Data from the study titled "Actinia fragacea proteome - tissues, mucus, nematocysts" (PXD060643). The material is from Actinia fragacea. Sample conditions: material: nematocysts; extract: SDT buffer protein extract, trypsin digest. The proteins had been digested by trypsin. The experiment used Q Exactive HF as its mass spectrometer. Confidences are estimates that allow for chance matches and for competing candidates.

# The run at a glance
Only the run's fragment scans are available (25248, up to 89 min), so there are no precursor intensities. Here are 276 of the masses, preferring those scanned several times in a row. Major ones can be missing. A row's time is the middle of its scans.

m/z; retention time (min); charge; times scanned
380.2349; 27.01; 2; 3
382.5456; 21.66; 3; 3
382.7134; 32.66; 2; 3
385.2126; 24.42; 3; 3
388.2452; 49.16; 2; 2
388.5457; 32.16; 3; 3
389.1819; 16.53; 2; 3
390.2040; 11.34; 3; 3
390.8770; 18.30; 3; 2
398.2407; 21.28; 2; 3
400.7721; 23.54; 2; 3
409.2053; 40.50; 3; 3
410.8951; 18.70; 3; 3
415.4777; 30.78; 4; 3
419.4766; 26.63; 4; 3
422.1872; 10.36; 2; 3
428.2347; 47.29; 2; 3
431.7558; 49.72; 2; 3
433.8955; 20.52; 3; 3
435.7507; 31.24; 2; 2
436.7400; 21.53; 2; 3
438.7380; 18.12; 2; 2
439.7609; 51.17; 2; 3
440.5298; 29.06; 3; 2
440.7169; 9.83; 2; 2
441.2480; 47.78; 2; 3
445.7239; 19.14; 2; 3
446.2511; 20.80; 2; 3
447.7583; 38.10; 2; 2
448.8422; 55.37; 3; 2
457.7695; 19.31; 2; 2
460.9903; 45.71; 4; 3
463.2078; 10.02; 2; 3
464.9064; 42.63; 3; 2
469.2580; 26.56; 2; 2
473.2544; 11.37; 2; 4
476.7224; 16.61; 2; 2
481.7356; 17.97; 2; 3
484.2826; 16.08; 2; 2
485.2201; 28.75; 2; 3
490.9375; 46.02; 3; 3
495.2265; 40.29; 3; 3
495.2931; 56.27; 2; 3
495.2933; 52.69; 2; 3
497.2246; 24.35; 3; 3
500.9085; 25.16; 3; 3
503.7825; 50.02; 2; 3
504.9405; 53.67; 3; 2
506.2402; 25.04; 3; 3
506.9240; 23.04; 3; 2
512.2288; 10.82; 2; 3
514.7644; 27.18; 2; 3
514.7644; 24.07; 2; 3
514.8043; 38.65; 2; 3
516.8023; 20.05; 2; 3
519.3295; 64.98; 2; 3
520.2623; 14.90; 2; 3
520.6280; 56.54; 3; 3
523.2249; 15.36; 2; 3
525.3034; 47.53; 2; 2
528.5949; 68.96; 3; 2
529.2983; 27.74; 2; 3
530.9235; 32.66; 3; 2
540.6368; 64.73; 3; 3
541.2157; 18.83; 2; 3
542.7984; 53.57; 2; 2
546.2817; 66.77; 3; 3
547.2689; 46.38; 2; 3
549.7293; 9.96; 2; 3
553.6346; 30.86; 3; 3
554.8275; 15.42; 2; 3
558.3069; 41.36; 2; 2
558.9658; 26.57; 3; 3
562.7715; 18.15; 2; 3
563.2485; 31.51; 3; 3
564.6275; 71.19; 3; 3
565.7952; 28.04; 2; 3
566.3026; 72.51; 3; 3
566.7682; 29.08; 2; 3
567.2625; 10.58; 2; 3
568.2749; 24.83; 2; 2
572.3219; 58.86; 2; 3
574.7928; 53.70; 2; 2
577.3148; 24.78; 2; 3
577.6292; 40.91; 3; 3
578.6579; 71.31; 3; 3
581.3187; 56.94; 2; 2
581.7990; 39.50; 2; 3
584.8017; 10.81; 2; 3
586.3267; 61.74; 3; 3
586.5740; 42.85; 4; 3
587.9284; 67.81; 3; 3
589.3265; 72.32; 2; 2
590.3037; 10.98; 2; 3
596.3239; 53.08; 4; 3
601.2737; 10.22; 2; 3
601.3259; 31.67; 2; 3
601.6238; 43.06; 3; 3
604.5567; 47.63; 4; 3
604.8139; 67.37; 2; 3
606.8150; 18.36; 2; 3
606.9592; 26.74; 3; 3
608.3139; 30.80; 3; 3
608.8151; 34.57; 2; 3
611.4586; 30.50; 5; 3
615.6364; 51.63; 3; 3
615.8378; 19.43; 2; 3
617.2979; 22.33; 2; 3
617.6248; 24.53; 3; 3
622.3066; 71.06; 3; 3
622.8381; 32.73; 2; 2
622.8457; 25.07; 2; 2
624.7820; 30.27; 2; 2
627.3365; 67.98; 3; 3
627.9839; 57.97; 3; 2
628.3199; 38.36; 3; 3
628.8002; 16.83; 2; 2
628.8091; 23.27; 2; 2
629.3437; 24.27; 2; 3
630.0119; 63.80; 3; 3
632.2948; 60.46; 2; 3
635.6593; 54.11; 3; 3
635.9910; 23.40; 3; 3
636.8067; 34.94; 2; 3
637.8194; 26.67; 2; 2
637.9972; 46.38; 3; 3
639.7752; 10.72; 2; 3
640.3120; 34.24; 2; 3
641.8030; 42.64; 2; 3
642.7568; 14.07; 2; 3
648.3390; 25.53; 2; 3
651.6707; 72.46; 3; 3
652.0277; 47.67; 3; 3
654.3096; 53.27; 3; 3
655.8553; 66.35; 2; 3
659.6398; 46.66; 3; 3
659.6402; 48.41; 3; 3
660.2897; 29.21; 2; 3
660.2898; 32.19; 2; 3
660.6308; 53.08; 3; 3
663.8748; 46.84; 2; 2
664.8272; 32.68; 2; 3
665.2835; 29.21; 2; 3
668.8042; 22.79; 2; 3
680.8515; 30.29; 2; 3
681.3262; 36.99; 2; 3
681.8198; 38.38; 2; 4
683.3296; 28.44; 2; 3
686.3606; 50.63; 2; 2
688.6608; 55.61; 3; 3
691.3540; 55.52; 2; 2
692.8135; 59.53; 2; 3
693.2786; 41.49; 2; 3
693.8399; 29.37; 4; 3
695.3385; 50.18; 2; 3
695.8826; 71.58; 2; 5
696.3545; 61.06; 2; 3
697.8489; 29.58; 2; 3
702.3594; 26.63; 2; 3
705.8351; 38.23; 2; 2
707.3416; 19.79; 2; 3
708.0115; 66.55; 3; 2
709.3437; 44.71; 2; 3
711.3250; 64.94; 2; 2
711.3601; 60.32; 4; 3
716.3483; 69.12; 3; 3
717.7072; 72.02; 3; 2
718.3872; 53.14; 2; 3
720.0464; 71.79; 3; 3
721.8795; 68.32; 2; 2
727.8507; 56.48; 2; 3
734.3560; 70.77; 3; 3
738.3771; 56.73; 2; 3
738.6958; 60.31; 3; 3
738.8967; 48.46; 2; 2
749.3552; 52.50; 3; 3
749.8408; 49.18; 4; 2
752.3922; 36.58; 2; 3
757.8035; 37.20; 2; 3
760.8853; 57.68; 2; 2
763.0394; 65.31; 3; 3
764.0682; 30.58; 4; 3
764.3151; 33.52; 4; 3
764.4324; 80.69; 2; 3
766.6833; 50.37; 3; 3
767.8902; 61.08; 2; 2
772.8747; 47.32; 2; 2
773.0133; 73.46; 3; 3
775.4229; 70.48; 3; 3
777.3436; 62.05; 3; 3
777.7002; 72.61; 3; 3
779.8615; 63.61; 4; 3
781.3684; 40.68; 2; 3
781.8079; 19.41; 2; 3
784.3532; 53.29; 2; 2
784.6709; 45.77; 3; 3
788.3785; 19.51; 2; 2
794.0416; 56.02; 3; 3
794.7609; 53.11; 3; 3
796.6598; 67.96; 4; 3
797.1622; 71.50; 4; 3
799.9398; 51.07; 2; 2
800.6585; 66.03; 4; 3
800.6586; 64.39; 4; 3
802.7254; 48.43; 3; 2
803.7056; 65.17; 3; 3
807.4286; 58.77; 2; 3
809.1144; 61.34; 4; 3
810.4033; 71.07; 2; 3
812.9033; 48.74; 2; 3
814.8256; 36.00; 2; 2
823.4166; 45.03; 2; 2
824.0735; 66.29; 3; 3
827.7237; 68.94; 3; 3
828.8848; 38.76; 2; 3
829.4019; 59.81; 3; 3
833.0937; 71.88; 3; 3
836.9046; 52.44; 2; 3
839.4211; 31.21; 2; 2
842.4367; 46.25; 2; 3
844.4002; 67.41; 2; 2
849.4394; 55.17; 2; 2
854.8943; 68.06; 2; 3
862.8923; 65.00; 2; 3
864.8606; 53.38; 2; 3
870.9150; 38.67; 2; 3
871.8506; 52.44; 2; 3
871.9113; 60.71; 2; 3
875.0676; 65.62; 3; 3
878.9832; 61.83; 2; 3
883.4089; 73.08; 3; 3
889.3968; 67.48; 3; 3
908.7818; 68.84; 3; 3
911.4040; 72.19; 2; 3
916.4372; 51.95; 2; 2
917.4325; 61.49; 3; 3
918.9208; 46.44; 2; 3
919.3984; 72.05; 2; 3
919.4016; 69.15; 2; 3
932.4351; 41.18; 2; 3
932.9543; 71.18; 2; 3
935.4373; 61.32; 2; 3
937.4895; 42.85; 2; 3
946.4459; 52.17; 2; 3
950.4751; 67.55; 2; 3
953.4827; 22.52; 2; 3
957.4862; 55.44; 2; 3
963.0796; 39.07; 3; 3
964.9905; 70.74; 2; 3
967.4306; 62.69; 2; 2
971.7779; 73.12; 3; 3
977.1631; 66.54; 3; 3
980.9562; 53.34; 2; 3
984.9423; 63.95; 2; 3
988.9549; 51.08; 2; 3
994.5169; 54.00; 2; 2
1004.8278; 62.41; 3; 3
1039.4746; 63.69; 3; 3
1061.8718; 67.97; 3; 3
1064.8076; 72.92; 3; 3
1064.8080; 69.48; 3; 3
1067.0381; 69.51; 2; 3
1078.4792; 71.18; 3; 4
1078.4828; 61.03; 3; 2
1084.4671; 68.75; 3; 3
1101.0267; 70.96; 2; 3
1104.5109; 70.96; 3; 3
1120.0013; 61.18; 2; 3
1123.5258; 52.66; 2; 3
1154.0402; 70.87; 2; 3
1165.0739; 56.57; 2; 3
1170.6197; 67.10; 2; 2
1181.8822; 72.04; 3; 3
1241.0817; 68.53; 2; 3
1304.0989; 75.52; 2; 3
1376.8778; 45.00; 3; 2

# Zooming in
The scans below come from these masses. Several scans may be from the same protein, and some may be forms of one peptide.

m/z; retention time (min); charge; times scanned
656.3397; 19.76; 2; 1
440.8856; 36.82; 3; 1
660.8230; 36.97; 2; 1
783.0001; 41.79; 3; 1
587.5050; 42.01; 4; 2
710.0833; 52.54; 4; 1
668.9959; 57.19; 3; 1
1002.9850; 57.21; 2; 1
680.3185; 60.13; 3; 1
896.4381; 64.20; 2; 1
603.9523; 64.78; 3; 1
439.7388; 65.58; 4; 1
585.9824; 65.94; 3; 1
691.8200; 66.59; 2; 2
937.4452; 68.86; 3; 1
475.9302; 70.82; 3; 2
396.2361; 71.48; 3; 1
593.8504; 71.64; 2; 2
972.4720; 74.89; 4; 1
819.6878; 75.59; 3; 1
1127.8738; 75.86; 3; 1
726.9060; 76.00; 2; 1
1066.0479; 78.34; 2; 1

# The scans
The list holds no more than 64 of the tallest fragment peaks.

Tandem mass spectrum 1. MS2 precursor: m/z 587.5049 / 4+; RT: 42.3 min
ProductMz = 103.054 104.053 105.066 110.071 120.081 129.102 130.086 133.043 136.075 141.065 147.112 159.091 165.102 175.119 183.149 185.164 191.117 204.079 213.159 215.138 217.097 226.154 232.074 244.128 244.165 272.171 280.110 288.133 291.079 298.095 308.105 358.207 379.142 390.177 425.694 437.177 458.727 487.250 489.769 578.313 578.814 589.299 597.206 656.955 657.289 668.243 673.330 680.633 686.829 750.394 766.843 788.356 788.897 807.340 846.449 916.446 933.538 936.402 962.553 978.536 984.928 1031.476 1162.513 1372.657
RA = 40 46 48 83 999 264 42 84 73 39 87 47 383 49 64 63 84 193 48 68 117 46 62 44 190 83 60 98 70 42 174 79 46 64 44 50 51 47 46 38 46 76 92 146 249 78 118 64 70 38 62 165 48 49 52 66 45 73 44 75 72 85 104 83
Top candidate: FC(cam)APSDHC(cam)PIMDKDWENPK
Confidence: firm, 99%
Not ruled out: none
Protein: phosphoenolpyruvate carboxykinase (GTP) (LOC116303070, A0A6P8IMW7, Actinia tenebrosa)
Peak labels: imm(M) = 104.053, imm(H) = 110.071, imm(F) = 120.081, y1-H2O = 129.102, y1-NH3 = 130.086, imm(C(cam)) = 133.043, y1 = 147.112, imm(W) = 159.091, int(C(cam)A-CO) = 204.079, y2-H2O = 226.154, int(C(cam)A) = 232.074, y4(2+) = 244.128, y2 = 244.165, a2 = 280.110, int(HC(cam)) = 298.095, b2 = 308.105, y3 = 358.207, b3 = 379.142, int(PSDH) = 437.177, y7(2+) = 458.727, y4 = 487.250, int(PSDHC(cam)) = 597.206, y16(3+) = 656.955, y16(3+)+i = 657.289, y5 = 673.330, y17(3+) = 680.633, y11(2+) = 686.829, y12(2+) = 766.843, y6 = 788.356, y7 = 916.446, y15(2+) = 936.402, y16(2+) = 984.928, y8 = 1031.476, y9 = 1162.513, y11 = 1372.657

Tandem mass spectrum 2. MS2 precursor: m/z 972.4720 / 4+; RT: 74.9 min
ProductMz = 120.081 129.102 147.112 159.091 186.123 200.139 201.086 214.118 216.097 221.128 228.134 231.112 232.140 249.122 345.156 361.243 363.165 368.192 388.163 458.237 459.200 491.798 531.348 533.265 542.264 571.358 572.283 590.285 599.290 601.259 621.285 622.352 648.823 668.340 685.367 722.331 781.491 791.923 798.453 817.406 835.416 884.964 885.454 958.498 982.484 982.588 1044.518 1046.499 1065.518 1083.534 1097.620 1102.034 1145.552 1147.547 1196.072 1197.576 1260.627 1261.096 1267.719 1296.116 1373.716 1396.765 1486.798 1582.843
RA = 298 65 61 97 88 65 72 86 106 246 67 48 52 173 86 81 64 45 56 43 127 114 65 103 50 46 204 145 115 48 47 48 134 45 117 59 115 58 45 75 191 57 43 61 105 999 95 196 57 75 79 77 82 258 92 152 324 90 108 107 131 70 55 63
Top candidate: TFEKDTIFTNVAETSDGDFWWEGLDPPKEGITIK
Confidence: firm, 99%
Not ruled out: none
Protein: phosphoenolpyruvate carboxykinase (GTP) (LOC116303070, A0A6P8IMW7, Actinia tenebrosa)
Peak labels: imm(F) = 120.081, y1-H2O = 129.102, y1 = 147.112, imm(W) = 159.091, int(NV-CO) = 186.123, int(AE) = 201.086, int(NV) = 214.118, int(TN) = 216.097, a2 = 221.128, b2-H2O = 231.112, b2 = 249.122, int(FTN-H2O) = 345.156, y3 = 361.243, int(FTN) = 363.165, y9(2+) = 491.798, y5 = 531.348, b9-H2O(2+) = 533.265, b9(2+) = 542.264, b10-H2O(2+) = 590.285, b10(2+) = 599.290, b5 = 621.285, int(PPKEGI) = 622.352, b11(2+) = 648.823, b6 = 722.331, y14(2+) = 791.923, b7-H2O = 817.406, b7 = 835.416, y15(2+) = 884.964, y16(2+) = 958.498, b8 = 982.484, y9 = 982.588, y18(2+) = 1044.518, b9-H2O = 1065.518, b9 = 1083.534, y10 = 1097.620, y19(2+) = 1102.034, y20(2+) = 1145.552, y21(2+) = 1196.072, b10 = 1197.576, y12 = 1267.719, y23(2+) = 1296.116, y13 = 1396.765, y14 = 1582.843

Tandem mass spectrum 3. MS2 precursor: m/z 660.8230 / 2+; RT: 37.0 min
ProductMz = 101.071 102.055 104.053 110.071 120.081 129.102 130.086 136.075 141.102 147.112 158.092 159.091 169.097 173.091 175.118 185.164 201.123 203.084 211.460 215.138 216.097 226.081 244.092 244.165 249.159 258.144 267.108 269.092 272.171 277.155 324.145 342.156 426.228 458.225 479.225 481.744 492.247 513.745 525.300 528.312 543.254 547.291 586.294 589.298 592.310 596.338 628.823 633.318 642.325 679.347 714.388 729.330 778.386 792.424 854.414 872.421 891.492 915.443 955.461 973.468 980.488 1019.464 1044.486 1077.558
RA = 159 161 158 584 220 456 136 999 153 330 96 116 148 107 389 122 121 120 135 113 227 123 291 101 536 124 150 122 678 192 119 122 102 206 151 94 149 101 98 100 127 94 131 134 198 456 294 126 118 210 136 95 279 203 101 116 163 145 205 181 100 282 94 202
Top candidate: YLEHWLGM(ox)QK
Confidence: firm, 99%
Not ruled out: none
Protein: phosphoenolpyruvate carboxykinase (GTP) (LOC116303070, A0A6P8IMW7, Actinia tenebrosa)
Peak labels: imm(Q) = 101.071, imm(E) = 102.055, imm(M) = 104.053, imm(H) = 110.071, y1-H2O = 129.102, y1-NH3 = 130.086, imm(Y) = 136.075, y1 = 147.112, imm(W) = 159.091, a2 = 249.159, y2-NH3 = 258.144, b2 = 277.155, y7-CH4SO(2+) = 426.228, y7(2+) = 458.225, y4 = 479.225, y8-H2O(2+) = 513.745, y5-CH4SO = 528.312, b4 = 543.254, y5 = 592.310, p-CH4SO(2+) = 628.823, y6-CH4SO = 714.388, b5 = 729.330, y6 = 778.386, y7 = 915.443, y8-CH4SO = 980.488, y8 = 1044.486

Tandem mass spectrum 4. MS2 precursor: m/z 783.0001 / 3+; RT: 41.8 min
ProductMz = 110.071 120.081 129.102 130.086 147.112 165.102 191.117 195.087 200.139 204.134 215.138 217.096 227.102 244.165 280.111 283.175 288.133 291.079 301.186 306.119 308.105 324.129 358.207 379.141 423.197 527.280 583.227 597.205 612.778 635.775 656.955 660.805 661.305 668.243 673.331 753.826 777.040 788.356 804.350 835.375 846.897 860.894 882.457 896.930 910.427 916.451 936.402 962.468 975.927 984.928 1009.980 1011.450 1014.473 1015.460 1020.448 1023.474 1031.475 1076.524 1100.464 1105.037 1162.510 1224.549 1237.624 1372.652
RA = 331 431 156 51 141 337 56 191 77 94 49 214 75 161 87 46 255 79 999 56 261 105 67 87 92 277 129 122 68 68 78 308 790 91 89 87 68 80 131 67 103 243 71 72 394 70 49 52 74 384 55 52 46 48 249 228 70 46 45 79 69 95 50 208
Same neutral mass as scan 1, at another charge and at about the same time. Shared peaks include scan 1's y6, y7, y8, y9, y11, y15(2+), y16(2+) and y16(3+).
Top candidate: FC(cam)APSDHC(cam)PIMDKDWENPK
Confidence: firm, 99%
Not ruled out: none
Protein: phosphoenolpyruvate carboxykinase (GTP) (LOC116303070, A0A6P8IMW7, Actinia tenebrosa)
Peak labels: imm(H) = 110.071, imm(F) = 120.081, y1-H2O = 129.102, y1-NH3 = 130.086, y1 = 147.112, y2 = 244.165, a2 = 280.111, b2 = 308.105, y3 = 358.207, b3 = 379.141, int(PSDHC(cam)) = 597.205, y16(3+) = 656.955, y5 = 673.331, y6 = 788.356, y13(2+) = 835.375, y7 = 916.451, y15(2+) = 936.402, y16-H2O(2+) = 975.927, y16(2+) = 984.928, y17-H2O(2+) = 1011.450, y17(2+) = 1020.448, y8 = 1031.475, y18(2+) = 1100.464, y9 = 1162.510, y11 = 1372.652

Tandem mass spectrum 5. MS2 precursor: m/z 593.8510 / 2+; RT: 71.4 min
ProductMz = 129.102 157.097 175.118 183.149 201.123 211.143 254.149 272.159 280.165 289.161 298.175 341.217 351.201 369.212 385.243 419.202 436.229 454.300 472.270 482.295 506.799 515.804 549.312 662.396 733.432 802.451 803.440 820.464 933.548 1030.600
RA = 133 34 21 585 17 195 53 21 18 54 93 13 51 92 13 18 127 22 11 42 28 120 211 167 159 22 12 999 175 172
Top candidate: GVPISAILFGGR
Confidence: firm, 99%
Not ruled out: none
Protein: phosphoenolpyruvate carboxykinase (GTP) (LOC116303070, A0A6P8IMW7, Actinia tenebrosa)
Peak labels: a2 = 129.102, b2 = 157.097, y1 = 175.118, int(PI-CO) = 183.149, int(IS) = 201.123, int(PI) = 211.143, b3 = 254.149, int(ISA) = 272.159, int(PIS-H2O) = 280.165, y3 = 289.161, int(PIS) = 298.175, int(PISA) = 369.212, int(ISAI) = 385.243, y4-NH3 = 419.202, y4 = 436.229, int(PISAI) = 482.295, y10-H2O(2+) = 506.799, y10(2+) = 515.804, y5 = 549.312, y6 = 662.396, y7 = 733.432, y8-H2O = 802.451, y8-NH3 = 803.440, y8 = 820.464, y9 = 933.548, y10 = 1030.600

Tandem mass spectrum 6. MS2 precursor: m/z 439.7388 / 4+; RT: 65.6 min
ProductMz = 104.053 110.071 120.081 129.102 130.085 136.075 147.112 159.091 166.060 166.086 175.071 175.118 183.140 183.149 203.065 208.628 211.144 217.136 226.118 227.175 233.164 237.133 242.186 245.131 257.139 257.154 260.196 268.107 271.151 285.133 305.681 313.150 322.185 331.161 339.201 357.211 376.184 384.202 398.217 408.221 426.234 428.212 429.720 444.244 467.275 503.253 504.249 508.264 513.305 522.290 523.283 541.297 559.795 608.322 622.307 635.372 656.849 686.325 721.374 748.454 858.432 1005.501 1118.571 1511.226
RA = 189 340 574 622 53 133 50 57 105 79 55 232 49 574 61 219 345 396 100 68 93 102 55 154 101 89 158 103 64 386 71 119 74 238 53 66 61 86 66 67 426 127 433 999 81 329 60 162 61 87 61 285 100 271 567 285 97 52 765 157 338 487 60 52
Top candidate: SDKLPPIFHVNWFR
Confidence: firm, 99%
Not ruled out: none
Protein: phosphoenolpyruvate carboxykinase (GTP) (LOC116303070, A0A6P8IMW7, Actinia tenebrosa)
Peak labels: imm(H) = 110.071, imm(F) = 120.081, imm(W) = 159.091, b3(2+) = 166.086, a2 = 175.071, y1 = 175.118, int(LP-CO) = 183.149, b2 = 203.065, int(LP) = 211.144, int(HV) = 237.133, int(KL) = 242.186, int(FH-CO) = 257.139, b5(2+) = 271.151, int(FH) = 285.133, b3-H2O = 313.150, y2 = 322.185, b3 = 331.161, int(DKL) = 357.211, int(FHV) = 384.202, int(IFH) = 398.217, b4-H2O = 426.234, y6(2+) = 429.720, b4 = 444.244, y7(2+) = 503.253, y3 = 508.264, a5 = 513.305, b5-H2O = 523.283, b5 = 541.297, y8(2+) = 559.795, y9(2+) = 608.322, y4 = 622.307, y10(2+) = 656.849, y5 = 721.374, y6 = 858.432, y7 = 1005.501

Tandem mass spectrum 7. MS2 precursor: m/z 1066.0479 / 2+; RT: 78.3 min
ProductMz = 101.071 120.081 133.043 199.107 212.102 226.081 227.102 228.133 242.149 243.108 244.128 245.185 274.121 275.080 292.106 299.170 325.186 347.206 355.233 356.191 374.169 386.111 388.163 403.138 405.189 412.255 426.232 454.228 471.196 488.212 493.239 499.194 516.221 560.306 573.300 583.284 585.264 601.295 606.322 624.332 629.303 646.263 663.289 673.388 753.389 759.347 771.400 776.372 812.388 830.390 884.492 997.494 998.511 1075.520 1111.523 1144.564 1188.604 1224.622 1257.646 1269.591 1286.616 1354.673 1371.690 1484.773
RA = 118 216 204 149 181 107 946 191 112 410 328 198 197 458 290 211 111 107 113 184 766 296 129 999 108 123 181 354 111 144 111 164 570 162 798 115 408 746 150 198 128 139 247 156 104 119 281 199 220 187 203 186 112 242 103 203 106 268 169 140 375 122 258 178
Top candidate: unassigned

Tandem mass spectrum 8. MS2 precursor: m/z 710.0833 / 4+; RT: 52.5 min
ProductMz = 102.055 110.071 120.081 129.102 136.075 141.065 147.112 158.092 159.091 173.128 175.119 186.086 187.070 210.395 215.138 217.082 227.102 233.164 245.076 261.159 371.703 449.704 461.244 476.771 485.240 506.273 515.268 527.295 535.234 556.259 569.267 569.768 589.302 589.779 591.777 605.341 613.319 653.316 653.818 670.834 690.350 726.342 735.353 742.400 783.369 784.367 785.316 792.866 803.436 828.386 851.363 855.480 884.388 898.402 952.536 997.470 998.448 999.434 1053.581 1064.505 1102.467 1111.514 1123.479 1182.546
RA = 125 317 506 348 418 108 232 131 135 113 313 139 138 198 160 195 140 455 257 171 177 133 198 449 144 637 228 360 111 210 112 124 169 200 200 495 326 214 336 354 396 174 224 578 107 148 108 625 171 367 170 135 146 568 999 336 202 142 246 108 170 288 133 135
Top candidate: IFEQHGADVNAADEDGDTPLHVSLMR
Confidence: firm, 99%
Not ruled out: none
Protein: RING-type E3 ubiquitin transferase (LOC116300724, A0A6P8IFH1, Actinia tenebrosa)
Peak labels: imm(E) = 102.055, imm(H) = 110.071, imm(F) = 120.081, y1-NH3 = 158.092, y1 = 175.119, int(NA) = 186.086, int(AD) = 187.070, int(DT) = 217.082, a2 = 233.164, int(DE) = 245.076, b2 = 261.159, y6(2+) = 371.703, b8(2+) = 449.704, y8(2+) = 476.771, y4 = 506.273, y9(2+) = 527.295, b10(2+) = 556.259, b11(2+) = 591.777, y5 = 605.341, y11(2+) = 613.319, y12(2+) = 670.834, y13-H2O(2+) = 726.342, y13(2+) = 735.353, y6 = 742.400, b7 = 783.369, y14(2+) = 792.866, y15(2+) = 828.386, y7 = 855.480, b8 = 898.402, y8 = 952.536, b9 = 997.470, y9 = 1053.581, b10 = 1111.514, b11 = 1182.546

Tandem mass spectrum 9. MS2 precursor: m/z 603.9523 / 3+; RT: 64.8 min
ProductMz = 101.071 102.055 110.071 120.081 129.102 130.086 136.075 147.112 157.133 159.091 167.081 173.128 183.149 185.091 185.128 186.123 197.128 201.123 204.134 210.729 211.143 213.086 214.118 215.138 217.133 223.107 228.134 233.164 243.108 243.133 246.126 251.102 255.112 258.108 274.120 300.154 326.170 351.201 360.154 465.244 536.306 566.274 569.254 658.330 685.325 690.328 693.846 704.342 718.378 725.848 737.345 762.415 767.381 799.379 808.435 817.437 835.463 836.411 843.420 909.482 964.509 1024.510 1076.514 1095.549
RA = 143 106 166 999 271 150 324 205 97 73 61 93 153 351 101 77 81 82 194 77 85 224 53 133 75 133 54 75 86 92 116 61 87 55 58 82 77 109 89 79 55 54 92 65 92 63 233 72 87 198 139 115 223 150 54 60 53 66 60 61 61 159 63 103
Top candidate: DPFAM(ox)RPFFGYNFGK
Confidence: firm, 99%
Not ruled out: none
Protein: phosphoenolpyruvate carboxykinase (GTP) (LOC116303070, A0A6P8IMW7, Actinia tenebrosa)
Peak labels: imm(F) = 120.081, y1-H2O = 129.102, y1-NH3 = 130.086, imm(Y) = 136.075, y1 = 147.112, a2 = 185.091, y2-H2O = 186.123, y2 = 204.134, b2 = 213.086, y3 = 351.201, b3 = 360.154, y4 = 465.244, y11-CH4SO(2+) = 658.330, y6 = 685.325, y11(2+) = 690.328, y12-CH4SO(2+) = 693.846, y12(2+) = 725.848, y13-CH4SO(2+) = 767.381, y13(2+) = 799.379, y9 = 1076.514

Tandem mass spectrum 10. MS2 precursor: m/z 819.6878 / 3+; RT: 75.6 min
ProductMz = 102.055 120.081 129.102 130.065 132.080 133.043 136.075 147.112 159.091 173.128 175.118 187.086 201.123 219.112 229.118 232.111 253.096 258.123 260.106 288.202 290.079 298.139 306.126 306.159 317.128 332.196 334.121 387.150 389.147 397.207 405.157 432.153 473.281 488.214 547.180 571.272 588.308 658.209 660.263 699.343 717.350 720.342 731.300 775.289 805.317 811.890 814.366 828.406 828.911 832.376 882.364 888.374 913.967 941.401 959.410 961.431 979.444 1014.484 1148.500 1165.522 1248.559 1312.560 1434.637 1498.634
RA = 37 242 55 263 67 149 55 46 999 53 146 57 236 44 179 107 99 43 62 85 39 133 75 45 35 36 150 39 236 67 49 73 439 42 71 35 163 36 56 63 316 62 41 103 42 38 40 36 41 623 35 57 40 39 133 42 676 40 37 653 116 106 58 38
Top candidate: VEC(cam)VGDDIAWM(ox)WFDEDGQLR
Confidence: firm, 99%
Not ruled out: none
Protein: phosphoenolpyruvate carboxykinase (GTP) (LOC116303070, A0A6P8IMW7, Actinia tenebrosa)
Peak labels: imm(E) = 102.055, imm(F) = 120.081, imm(C(cam)) = 133.043, imm(W) = 159.091, y1 = 175.118, a2 = 201.123, b2 = 229.118, int(C(cam)V-CO) = 232.111, int(AW) = 258.123, int(C(cam)V) = 260.106, y2 = 288.202, int(EC(cam)) = 290.079, int(WM(ox)-CO) = 306.126, int(C(cam)VG) = 317.128, int(WM(ox)) = 334.121, int(VGDD) = 387.150, b3 = 389.147, int(AWM(ox)) = 405.157, int(C(cam)VGD) = 432.153, y4 = 473.281, b4 = 488.214, y5 = 588.308, b6 = 660.263, y6-H2O = 699.343, y6 = 717.350, b7 = 775.289, y7-H2O = 814.366, y7 = 832.376, b8 = 888.374, b9-H2O = 941.401, b9 = 959.410, y8-H2O = 961.431, y8 = 979.444, y9-NH3 = 1148.500, y9 = 1165.522, y10-CH4SO = 1248.559, y10 = 1312.560, y11-CH4SO = 1434.637, y11 = 1498.634

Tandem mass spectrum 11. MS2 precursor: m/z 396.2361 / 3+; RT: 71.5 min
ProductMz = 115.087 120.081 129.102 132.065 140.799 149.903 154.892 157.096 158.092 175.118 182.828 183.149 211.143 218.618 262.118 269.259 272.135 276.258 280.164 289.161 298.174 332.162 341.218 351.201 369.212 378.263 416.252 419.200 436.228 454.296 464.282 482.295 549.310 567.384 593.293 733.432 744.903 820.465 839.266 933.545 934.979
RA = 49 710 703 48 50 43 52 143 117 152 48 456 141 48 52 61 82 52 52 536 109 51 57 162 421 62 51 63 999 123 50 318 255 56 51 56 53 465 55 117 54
The same neutral mass as scan 5, in a different charge state and at about the same time. Shared peaks include scan 5's b2, y1, y3, y4, y5, y7, y8 and y9.
Top candidate: GVPISAILFGGR
Confidence: firm, 99%
Not ruled out: none
Protein: phosphoenolpyruvate carboxykinase (GTP) (LOC116303070, A0A6P8IMW7, Actinia tenebrosa)
Peak labels: imm(F) = 120.081, a2 = 129.102, b2 = 157.096, y1-NH3 = 158.092, y1 = 175.118, int(PI-CO) = 183.149, int(PI) = 211.143, y4(2+) = 218.618, int(FGG) = 262.118, y3-NH3 = 272.135, int(PIS-H2O) = 280.164, y3 = 289.161, int(PIS) = 298.174, int(PISA) = 369.212, y4-NH3 = 419.200, y4 = 436.228, int(PISAI) = 482.295, y5 = 549.310, y7 = 733.432, y8 = 820.465, y9 = 933.545

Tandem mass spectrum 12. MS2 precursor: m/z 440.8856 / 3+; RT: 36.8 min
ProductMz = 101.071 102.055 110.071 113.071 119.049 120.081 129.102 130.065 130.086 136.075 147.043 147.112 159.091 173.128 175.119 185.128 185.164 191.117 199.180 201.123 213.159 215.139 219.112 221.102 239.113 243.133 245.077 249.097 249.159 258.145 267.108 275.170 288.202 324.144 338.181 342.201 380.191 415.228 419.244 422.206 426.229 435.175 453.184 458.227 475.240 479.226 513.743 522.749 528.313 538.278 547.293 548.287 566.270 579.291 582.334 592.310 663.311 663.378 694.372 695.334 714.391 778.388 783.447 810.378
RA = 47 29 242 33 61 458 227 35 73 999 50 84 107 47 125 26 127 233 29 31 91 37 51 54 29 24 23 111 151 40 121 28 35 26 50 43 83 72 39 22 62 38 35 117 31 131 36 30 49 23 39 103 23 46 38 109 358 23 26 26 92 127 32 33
Same neutral mass as scan 3, at another charge and at about the same time. Shared peaks include that scan's y1, y4, y5, y6 and y7(2+).
Top candidate: YLEHWLGM(ox)QK
Confidence: firm, 99%
Not ruled out: none
Protein: phosphoenolpyruvate carboxykinase (GTP) (LOC116303070, A0A6P8IMW7, Actinia tenebrosa)
Peak labels: imm(Q) = 101.071, imm(E) = 102.055, imm(H) = 110.071, y1-H2O = 129.102, y1-NH3 = 130.086, imm(Y) = 136.075, y1 = 147.112, imm(W) = 159.091, int(LE-CO) = 215.139, int(EH-CO) = 239.113, int(LE) = 243.133, int(EH-H2O) = 249.097, a2 = 249.159, y2-NH3 = 258.145, int(EH) = 267.108, y2 = 275.170, int(HW) = 324.144, int(LEH) = 380.191, y4-CH4SO = 415.228, y3 = 422.206, y7-CH4SO(2+) = 426.229, int(EHW-H2O) = 435.175, int(EHW) = 453.184, y7(2+) = 458.227, y4 = 479.226, y8-H2O(2+) = 513.743, y8(2+) = 522.749, y5-CH4SO = 528.313, y9-CH4SO(2+) = 547.293, int(LEHW) = 566.270, y9(2+) = 579.291, y5 = 592.310, y6-CH4SO = 714.391, y6 = 778.388

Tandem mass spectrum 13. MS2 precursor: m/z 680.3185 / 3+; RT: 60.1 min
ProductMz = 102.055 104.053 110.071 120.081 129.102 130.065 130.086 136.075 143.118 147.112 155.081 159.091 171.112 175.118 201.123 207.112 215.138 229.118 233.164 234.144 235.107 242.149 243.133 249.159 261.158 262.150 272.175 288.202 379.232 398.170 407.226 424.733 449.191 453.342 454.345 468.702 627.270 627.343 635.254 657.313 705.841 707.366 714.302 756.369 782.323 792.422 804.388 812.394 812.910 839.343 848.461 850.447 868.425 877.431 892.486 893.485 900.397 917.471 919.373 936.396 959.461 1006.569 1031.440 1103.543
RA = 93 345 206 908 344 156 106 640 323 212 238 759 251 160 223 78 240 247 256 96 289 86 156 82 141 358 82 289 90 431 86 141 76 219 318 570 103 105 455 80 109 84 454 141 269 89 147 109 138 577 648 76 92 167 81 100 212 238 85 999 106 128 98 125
Top candidate: not identified

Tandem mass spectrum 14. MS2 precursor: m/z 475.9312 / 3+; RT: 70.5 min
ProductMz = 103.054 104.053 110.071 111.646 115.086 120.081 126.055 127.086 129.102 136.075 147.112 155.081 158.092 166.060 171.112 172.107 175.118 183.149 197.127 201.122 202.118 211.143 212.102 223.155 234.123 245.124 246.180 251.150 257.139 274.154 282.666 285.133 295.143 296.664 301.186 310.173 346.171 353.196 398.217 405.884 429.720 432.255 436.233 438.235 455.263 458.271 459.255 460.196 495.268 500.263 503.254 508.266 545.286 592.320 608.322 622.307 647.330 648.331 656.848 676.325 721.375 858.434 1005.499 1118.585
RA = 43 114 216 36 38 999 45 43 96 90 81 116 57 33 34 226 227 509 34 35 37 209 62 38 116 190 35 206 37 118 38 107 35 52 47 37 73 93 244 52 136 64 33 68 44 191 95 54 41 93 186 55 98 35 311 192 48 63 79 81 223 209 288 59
Relative to scan 6, this peptide measures about 330.15 Da lighter. The peaks in common include that scan's y4, y5, y6, y6(2+), y7, y7(2+), y9(2+) and y10(2+). Moved by the same mass: that scan's b5 to 211.143 (b2 here).
Top candidate: LPPIFHVNWFR
Confidence: firm, 99%
Not ruled out: none
Protein: phosphoenolpyruvate carboxykinase (GTP) (LOC116303070, A0A6P8IMW7, Actinia tenebrosa)
Peak labels: imm(H) = 110.071, imm(F) = 120.081, y1-NH3 = 158.092, y1 = 175.118, a2 = 183.149, b2 = 211.143, int(FH-CO) = 257.139, int(FH) = 285.133, int(IFH) = 398.217, y9(3+) = 405.884, y6(2+) = 429.720, y10(3+) = 438.235, int(PPIF) = 455.263, int(PIFH) = 495.268, y7(2+) = 503.254, y3 = 508.266, int(PPIFH) = 592.320, y9(2+) = 608.322, y4 = 622.307, y10-NH3(2+) = 648.331, y10(2+) = 656.848, y5 = 721.375, y6 = 858.434, y7 = 1005.499, y8 = 1118.585

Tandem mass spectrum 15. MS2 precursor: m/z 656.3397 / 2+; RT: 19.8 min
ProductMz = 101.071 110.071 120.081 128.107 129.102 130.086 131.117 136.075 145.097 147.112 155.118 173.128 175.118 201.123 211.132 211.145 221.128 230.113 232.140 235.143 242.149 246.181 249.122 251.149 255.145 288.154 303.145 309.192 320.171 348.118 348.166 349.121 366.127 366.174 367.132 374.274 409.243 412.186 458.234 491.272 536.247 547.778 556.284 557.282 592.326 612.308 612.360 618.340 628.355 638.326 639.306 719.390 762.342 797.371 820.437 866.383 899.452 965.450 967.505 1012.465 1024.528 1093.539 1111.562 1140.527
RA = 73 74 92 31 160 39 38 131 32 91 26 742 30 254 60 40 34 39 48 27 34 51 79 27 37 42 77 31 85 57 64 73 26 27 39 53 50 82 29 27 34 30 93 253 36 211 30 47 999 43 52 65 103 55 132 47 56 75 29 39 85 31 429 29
Top candidate: TVSGFTTEDKVK
Confidence: good, 90%
Not ruled out: none
Protein: RING-type E3 ubiquitin transferase (LOC116300724, A0A6P8IFH1, Actinia tenebrosa)
Peak labels: imm(F) = 120.081, y1-H2O = 129.102, y1-NH3 = 130.086, y1 = 147.112, a2 = 173.128, b2 = 201.123, y2 = 246.181, b3 = 288.154, y3 = 374.274, y10(2+) = 556.284, y5 = 618.340, y6 = 719.390, y7 = 820.437, y8 = 967.505, y9 = 1024.528, y10-H2O = 1093.539, y10 = 1111.562

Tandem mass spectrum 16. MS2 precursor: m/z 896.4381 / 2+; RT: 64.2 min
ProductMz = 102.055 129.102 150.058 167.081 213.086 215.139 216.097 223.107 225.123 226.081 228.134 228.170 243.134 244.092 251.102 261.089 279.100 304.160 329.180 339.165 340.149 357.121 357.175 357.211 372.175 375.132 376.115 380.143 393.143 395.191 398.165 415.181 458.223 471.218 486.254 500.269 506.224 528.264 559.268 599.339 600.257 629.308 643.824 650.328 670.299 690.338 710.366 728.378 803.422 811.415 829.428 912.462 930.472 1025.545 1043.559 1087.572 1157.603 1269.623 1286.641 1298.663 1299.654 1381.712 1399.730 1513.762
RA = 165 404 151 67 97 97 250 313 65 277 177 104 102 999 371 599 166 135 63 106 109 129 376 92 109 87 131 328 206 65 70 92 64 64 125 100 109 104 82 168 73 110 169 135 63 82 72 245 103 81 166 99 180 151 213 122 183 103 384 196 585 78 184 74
Top candidate: VKEELETTLNELNEM
Confidence: firm, 99%
Not ruled out: none
Protein: Tropomyosin-like (LOC116303629, A0A6P8IPS3, Actinia tenebrosa)
Peak labels: imm(E) = 102.055, y1 = 150.058, b2 = 228.170, y2-H2O = 261.089, y2 = 279.100, int(TLN) = 329.180, int(LNE-H2O) = 339.165, int(LNE) = 357.175, b3 = 357.211, int(EEL) = 372.175, y3-H2O = 375.132, y3-NH3 = 376.115, y3 = 393.143, int(TLNE) = 458.223, int(NELN) = 471.218, b4 = 486.254, int(KEEL) = 500.269, y4 = 506.224, b5 = 599.339, b11(2+) = 643.824, b6-H2O = 710.366, b6 = 728.378, b7-H2O = 811.415, b7 = 829.428, b8-H2O = 912.462, b8 = 930.472, b9-H2O = 1025.545, b9 = 1043.559, b10 = 1157.603, b11-NH3 = 1269.623, b11 = 1286.641, b12-H2O = 1381.712, b12 = 1399.730, b13 = 1513.762

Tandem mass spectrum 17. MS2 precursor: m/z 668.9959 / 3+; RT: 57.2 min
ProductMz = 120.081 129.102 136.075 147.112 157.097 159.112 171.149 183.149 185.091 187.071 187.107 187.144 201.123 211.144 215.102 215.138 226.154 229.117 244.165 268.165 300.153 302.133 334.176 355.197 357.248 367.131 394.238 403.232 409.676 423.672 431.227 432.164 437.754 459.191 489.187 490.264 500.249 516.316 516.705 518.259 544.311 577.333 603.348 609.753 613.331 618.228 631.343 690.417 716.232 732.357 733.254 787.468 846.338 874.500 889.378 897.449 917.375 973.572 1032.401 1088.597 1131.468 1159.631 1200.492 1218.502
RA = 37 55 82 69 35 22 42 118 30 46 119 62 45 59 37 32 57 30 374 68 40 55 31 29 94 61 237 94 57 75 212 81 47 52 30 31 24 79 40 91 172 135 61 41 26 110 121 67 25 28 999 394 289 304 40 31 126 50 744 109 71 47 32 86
Top candidate: RC(cam)DGEDLADVSPIGYIPK
Confidence: firm, 99%
Not ruled out: none
Protein: phosphoenolpyruvate carboxykinase (GTP) (LOC116303070, A0A6P8IMW7, Actinia tenebrosa)
Peak labels: y1-H2O = 129.102, imm(Y) = 136.075, y1 = 147.112, int(SP-CO) = 157.097, int(VS-CO) = 159.112, int(PI-CO) = 183.149, int(SP) = 185.091, int(GE) = 187.071, int(VS) = 187.107, int(DL-CO) = 201.123, int(PI) = 211.144, int(DV) = 215.102, y2-H2O = 226.154, int(DL) = 229.117, y2 = 244.165, int(PIG) = 268.165, int(DLA) = 300.153, int(DVS) = 302.133, int(IGY) = 334.176, int(SPIG) = 355.197, y3 = 357.248, b6(2+) = 367.131, y7(2+) = 394.238, b7(2+) = 423.672, int(PIGY) = 431.227, b3 = 432.164, y8(2+) = 437.754, b8(2+) = 459.191, b4 = 489.187, b9(2+) = 516.705, int(PIGYI) = 544.311, y5 = 577.333, b11(2+) = 609.753, b5 = 618.228, y6 = 690.417, b6-NH3 = 716.232, b6 = 733.254, y7 = 787.468, b7 = 846.338, y8 = 874.500, a8 = 889.378, b8 = 917.375, y9 = 973.572, b9 = 1032.401, y10 = 1088.597, b10 = 1131.468, y11 = 1159.631, b11-H2O = 1200.492, b11 = 1218.502

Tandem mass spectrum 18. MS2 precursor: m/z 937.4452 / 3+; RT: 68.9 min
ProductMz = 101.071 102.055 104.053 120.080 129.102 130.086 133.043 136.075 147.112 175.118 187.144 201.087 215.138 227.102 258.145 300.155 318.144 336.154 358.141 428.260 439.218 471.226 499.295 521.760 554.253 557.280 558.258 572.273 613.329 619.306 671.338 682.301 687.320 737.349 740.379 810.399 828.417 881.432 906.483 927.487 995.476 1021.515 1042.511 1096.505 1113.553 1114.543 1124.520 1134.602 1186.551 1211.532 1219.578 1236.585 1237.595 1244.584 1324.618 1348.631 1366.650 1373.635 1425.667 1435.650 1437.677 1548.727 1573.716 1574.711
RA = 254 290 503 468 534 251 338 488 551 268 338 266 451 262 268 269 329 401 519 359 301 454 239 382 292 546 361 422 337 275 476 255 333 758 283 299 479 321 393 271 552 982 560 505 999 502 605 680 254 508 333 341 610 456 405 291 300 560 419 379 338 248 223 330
Top candidate: VRDLESQVDAMEAELEN(deam)AKLEYEK
Confidence: fair, 75%
Not ruled out: other [speculative, 25%]
Protein: Tropomyosin-like (LOC116303629, A0A6P8IPS3, Actinia tenebrosa), if the peptide is right
Peak labels: imm(Q) = 101.071, imm(E) = 102.055, imm(M) = 104.053, b2-NH3(2+) = 120.080, y1-H2O = 129.102, y1-NH3 = 130.086, imm(Y) = 136.075, y1 = 147.112, y2-H2O = 258.145, y3 = 439.218, b9(2+) = 521.760, b10(2+) = 557.280, b5 = 613.329, b12(2+) = 687.320, b7 = 828.417, b8 = 927.487, b9 = 1042.511, b10 = 1113.553, b11 = 1244.584, b12 = 1373.635, y13-H2O = 1548.727, b14 = 1573.716, b14+i = 1574.711

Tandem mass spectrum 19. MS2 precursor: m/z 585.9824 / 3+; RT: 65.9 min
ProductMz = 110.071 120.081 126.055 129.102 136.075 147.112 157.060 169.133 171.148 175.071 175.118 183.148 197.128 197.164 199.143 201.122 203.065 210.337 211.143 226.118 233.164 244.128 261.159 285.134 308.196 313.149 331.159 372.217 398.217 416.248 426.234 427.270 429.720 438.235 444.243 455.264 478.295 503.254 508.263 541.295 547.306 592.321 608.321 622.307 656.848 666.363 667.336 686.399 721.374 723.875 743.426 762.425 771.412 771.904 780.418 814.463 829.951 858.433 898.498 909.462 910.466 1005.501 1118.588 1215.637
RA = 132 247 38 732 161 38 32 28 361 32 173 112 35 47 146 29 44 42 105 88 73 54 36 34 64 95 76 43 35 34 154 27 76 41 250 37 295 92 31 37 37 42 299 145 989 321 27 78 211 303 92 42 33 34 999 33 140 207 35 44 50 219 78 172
Same neutral mass as scan 6, in a different charge state and at about the same time. Recurring here: that scan's y4, y5, y6, y6(2+), y7, y7(2+), y9(2+) and y10(2+).
Top candidate: SDKLPPIFHVNWFR
Confidence: firm, 99%
Not ruled out: none
Protein: phosphoenolpyruvate carboxykinase (GTP) (LOC116303070, A0A6P8IMW7, Actinia tenebrosa)
Peak labels: imm(H) = 110.071, imm(F) = 120.081, a2 = 175.071, y1 = 175.118, int(LP-CO) = 183.148, b2 = 203.065, int(LP) = 211.143, int(IF-CO) = 233.164, int(DK) = 244.128, int(IF) = 261.159, int(FH) = 285.134, int(LPP) = 308.196, b3-H2O = 313.149, b3 = 331.159, int(IFH) = 398.217, a4 = 416.248, b4-H2O = 426.234, y6(2+) = 429.720, b4 = 444.243, int(PPIF) = 455.264, y7(2+) = 503.254, y3 = 508.263, b5 = 541.295, int(PPIFH) = 592.321, y9(2+) = 608.321, y4 = 622.307, y10(2+) = 656.848, y5 = 721.374, y6 = 858.433, b8 = 898.498, y7 = 1005.501, y8 = 1118.588, y9 = 1215.637

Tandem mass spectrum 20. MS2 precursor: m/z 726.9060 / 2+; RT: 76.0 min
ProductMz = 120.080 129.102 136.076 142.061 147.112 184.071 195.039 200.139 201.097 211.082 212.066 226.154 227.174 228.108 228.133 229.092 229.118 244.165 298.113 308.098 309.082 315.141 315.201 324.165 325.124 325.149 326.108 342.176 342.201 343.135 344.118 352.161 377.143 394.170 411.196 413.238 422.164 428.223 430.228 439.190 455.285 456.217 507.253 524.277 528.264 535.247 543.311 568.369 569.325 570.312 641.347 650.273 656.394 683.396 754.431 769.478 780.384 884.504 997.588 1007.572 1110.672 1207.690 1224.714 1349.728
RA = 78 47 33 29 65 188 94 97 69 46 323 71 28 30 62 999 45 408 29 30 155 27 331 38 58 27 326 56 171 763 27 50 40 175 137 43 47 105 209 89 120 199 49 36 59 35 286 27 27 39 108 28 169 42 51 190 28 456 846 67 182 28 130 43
Top candidate: NNNILDLILDAPK
Confidence: firm, 99%
Not ruled out: none
Protein: RING-type E3 ubiquitin transferase (LOC116300724, A0A6P8IFH1, Actinia tenebrosa)
Peak labels: y1-H2O = 129.102, y1 = 147.112, int(NI-CO) = 200.139, a2 = 201.097, b2-H2O = 211.082, b2-NH3 = 212.066, y2-H2O = 226.154, int(IL) = 227.174, int(NI) = 228.133, b2 = 229.092, int(LD) = 229.118, y2 = 244.165, a3 = 315.141, y3 = 315.201, b3-H2O = 325.124, b3-NH3 = 326.108, int(NNI) = 342.176, int(ILD) = 342.201, b3 = 343.135, int(ILDA) = 413.238, a4 = 428.223, y4 = 430.228, b4-NH3 = 439.190, int(ILDL) = 455.285, b4 = 456.217, y5 = 543.311, y6 = 656.394, y7 = 769.478, b7-NH3 = 780.384, y8 = 884.504, y9 = 997.588, y10 = 1110.672, y11-NH3 = 1207.690, y11 = 1224.714

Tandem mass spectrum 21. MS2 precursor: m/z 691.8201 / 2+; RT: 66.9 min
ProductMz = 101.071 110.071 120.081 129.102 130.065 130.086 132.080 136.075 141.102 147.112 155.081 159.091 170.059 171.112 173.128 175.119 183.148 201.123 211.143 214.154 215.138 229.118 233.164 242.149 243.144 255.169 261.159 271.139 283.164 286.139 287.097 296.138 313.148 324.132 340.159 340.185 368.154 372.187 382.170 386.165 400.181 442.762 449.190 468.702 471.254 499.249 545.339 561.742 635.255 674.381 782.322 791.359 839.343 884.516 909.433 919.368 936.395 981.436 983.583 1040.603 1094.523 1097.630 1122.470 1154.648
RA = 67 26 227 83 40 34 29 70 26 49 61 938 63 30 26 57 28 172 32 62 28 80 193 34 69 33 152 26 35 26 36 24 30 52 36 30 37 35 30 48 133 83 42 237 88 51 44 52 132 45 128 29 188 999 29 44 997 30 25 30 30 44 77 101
Top candidate: FLWPGFGENC(cam)R
Confidence: firm, 99%
Not ruled out: none
Protein: phosphoenolpyruvate carboxykinase (GTP) (LOC116303070, A0A6P8IMW7, Actinia tenebrosa)
Peak labels: imm(F) = 120.081, int(PG) = 155.081, imm(W) = 159.091, y1 = 175.119, a2 = 233.164, b2 = 261.159, y3 = 449.190, y8(2+) = 468.702, y9(2+) = 561.742, y5 = 635.255, y6 = 782.322, y7 = 839.343, y8-NH3 = 919.368, y8 = 936.395, y9 = 1122.470

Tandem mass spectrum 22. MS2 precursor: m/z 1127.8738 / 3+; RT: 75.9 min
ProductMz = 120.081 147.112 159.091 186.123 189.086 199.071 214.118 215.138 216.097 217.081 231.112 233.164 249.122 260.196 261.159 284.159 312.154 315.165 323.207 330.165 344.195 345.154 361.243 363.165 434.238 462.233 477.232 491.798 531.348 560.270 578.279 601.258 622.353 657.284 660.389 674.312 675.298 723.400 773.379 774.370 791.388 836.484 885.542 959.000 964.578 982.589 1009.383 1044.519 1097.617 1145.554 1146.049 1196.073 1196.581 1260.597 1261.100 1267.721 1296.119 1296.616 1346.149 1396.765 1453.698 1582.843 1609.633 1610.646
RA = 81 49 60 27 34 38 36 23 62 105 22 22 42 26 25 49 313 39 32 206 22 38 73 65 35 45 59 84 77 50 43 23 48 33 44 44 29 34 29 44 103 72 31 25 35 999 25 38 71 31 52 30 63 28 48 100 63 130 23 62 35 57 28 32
Against scan 2, the neutral mass is about 505.26 Da lighter. Shared peaks include scan 2's y10, y12, y13, y14, y18(2+), y20(2+), y21(2+) and y23(2+). Moved by the same mass: that scan's b7 to 330.165 (b3 here), b8 to 477.232 (b4 here), b9 to 578.279 (b5 here).
Top candidate: DTIFTNVAETSDGDFWWEGLDPPKEGITIK
Confidence: firm, 99%
Not ruled out: none
Protein: phosphoenolpyruvate carboxykinase (GTP) (LOC116303070, A0A6P8IMW7, Actinia tenebrosa)
Peak labels: imm(F) = 120.081, y1 = 147.112, imm(W) = 159.091, int(NV-CO) = 186.123, a2 = 189.086, b2-H2O = 199.071, int(NV) = 214.118, int(TI) = 215.138, int(TN) = 216.097, b2 = 217.081, int(FT-H2O) = 231.112, int(IF-CO) = 233.164, int(FT) = 249.122, y2 = 260.196, int(IF) = 261.159, b3-H2O = 312.154, int(TNV) = 315.165, int(PPK) = 323.207, b3 = 330.165, int(FTN-H2O) = 345.154, y3 = 361.243, int(FTN) = 363.165, int(FTNV) = 462.233, b4 = 477.232, y9(2+) = 491.798, y5 = 531.348, b5-H2O = 560.270, b5 = 578.279, int(PPKEGI) = 622.353, y6 = 660.389, b6-H2O = 674.312, b6-NH3 = 675.298, b7-H2O = 773.379, b7-NH3 = 774.370, b7 = 791.388, y8 = 885.542, y9-H2O = 964.578, y9 = 982.589, y18(2+) = 1044.519, y10 = 1097.617, y20(2+) = 1145.554, y20(2+)+i = 1146.049, y21(2+) = 1196.073, y21(2+)+i = 1196.581, y22(2+) = 1260.597, y22(2+)+i = 1261.100, y12 = 1267.721, y23(2+) = 1296.119, y23(2+)+i = 1296.616, y13 = 1396.765, y14 = 1582.843

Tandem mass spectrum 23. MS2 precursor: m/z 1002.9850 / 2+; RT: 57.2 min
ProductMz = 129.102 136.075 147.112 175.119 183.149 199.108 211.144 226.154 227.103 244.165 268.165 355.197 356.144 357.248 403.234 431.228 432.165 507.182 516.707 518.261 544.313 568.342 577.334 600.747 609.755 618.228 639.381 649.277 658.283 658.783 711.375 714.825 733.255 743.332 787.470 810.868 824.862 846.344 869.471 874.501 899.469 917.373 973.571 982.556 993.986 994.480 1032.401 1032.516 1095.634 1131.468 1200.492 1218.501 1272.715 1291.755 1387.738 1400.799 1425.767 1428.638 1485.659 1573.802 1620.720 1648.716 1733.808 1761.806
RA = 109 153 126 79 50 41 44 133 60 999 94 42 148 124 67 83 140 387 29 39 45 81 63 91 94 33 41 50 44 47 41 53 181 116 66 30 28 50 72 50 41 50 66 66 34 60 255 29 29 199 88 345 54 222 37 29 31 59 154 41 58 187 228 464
The same neutral mass as scan 17, at another charge and at about the same time. Recurring here: that scan's b11(2+), y1, y2, y3, y5, y7, y8 and y9.
Top candidate: RC(cam)DGEDLADVSPIGYIPK
Confidence: firm, 99%
Not ruled out: none
Protein: phosphoenolpyruvate carboxykinase (GTP) (LOC116303070, A0A6P8IMW7, Actinia tenebrosa)
Peak labels: y1-H2O = 129.102, imm(Y) = 136.075, y1 = 147.112, int(PI-CO) = 183.149, int(PI) = 211.144, y2-H2O = 226.154, y2 = 244.165, int(PIG) = 268.165, int(SPIG) = 355.197, y3 = 357.248, int(PIGY) = 431.228, b3 = 432.165, b9(2+) = 516.707, int(PIGYI) = 544.313, y5 = 577.334, b11-H2O(2+) = 600.747, b11(2+) = 609.755, b5 = 618.228, b12-H2O(2+) = 649.277, b12(2+) = 658.283, b12(2+)+i = 658.783, b13(2+) = 714.825, b6 = 733.255, b14(2+) = 743.332, y7 = 787.470, b15(2+) = 824.862, b7 = 846.344, y8 = 874.501, b8 = 917.373, y9 = 973.571, p-H2O(2+) = 993.986, p-NH3(2+) = 994.480, b9 = 1032.401, b10 = 1131.468, b11-H2O = 1200.492, b11 = 1218.501, y12 = 1272.715, y13 = 1387.738, b13 = 1428.638, b14 = 1485.659, y15 = 1573.802, a15 = 1620.720, b15 = 1648.716, a16 = 1733.808, b16 = 1761.806

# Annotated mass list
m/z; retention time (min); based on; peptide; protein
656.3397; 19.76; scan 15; TVSGFTTEDKVK; RING-type E3 ubiquitin transferase (A0A6P8IFH1)
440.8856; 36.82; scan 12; YLEHWLGM(ox)QK; phosphoenolpyruvate carboxykinase (GTP) (A0A6P8IMW7)
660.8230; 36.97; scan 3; YLEHWLGM(ox)QK; phosphoenolpyruvate carboxykinase (GTP) (A0A6P8IMW7)
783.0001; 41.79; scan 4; FC(cam)APSDHC(cam)PIMDKDWENPK; phosphoenolpyruvate carboxykinase (GTP) (A0A6P8IMW7)
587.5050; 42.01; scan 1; FC(cam)APSDHC(cam)PIMDKDWENPK; phosphoenolpyruvate carboxykinase (GTP) (A0A6P8IMW7)
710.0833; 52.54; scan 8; IFEQHGADVNAADEDGDTPLHVSLMR; RING-type E3 ubiquitin transferase (A0A6P8IFH1)
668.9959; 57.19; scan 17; RC(cam)DGEDLADVSPIGYIPK; phosphoenolpyruvate carboxykinase (GTP) (A0A6P8IMW7)
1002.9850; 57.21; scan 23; RC(cam)DGEDLADVSPIGYIPK; phosphoenolpyruvate carboxykinase (GTP) (A0A6P8IMW7)
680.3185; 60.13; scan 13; unlabelled; -
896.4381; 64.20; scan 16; VKEELETTLNELNEM; Tropomyosin-like (A0A6P8IPS3)
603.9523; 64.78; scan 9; DPFAM(ox)RPFFGYNFGK; phosphoenolpyruvate carboxykinase (GTP) (A0A6P8IMW7)
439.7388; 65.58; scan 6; SDKLPPIFHVNWFR; phosphoenolpyruvate carboxykinase (GTP) (A0A6P8IMW7)
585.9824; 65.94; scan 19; SDKLPPIFHVNWFR; phosphoenolpyruvate carboxykinase (GTP) (A0A6P8IMW7)
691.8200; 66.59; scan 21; FLWPGFGENC(cam)R; phosphoenolpyruvate carboxykinase (GTP) (A0A6P8IMW7)
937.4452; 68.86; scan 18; VRDLESQVDAMEAELEN(deam)AKLEYEK (uncertain); Tropomyosin-like (A0A6P8IPS3), if the peptide is right
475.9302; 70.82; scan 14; LPPIFHVNWFR; phosphoenolpyruvate carboxykinase (GTP) (A0A6P8IMW7)
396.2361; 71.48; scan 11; GVPISAILFGGR; phosphoenolpyruvate carboxykinase (GTP) (A0A6P8IMW7)
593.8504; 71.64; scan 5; GVPISAILFGGR; phosphoenolpyruvate carboxykinase (GTP) (A0A6P8IMW7)
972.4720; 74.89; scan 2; TFEKDTIFTNVAETSDGDFWWEGLDPPKEGITIK; phosphoenolpyruvate carboxykinase (GTP) (A0A6P8IMW7)
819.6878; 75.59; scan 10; VEC(cam)VGDDIAWM(ox)WFDEDGQLR; phosphoenolpyruvate carboxykinase (GTP) (A0A6P8IMW7)
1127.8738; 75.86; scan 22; DTIFTNVAETSDGDFWWEGLDPPKEGITIK; phosphoenolpyruvate carboxykinase (GTP) (A0A6P8IMW7)
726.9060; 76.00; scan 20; NNNILDLILDAPK; RING-type E3 ubiquitin transferase (A0A6P8IFH1)
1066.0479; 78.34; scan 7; unlabelled; -

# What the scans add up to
- Scans 1, 2, 3, 4, 5, 6, 9, 10, 11, 12, 14, 17, 19, 21, 22 and 23: 11 peptides of phosphoenolpyruvate carboxykinase (GTP) (LOC116303070, A0A6P8IMW7, Actinia tenebrosa). These scans cover residues 328-347, 373-406, 428-458, 500-524, 526-539, 546-556 and 564-581 of its 644 residues.
- Scans 8, 15 and 20: 3 peptides of RING-type E3 ubiquitin transferase (LOC116300724, A0A6P8IFH1, Actinia tenebrosa). These scans cover residues 241-252, 584-596 and 692-717 of its 1995 residues.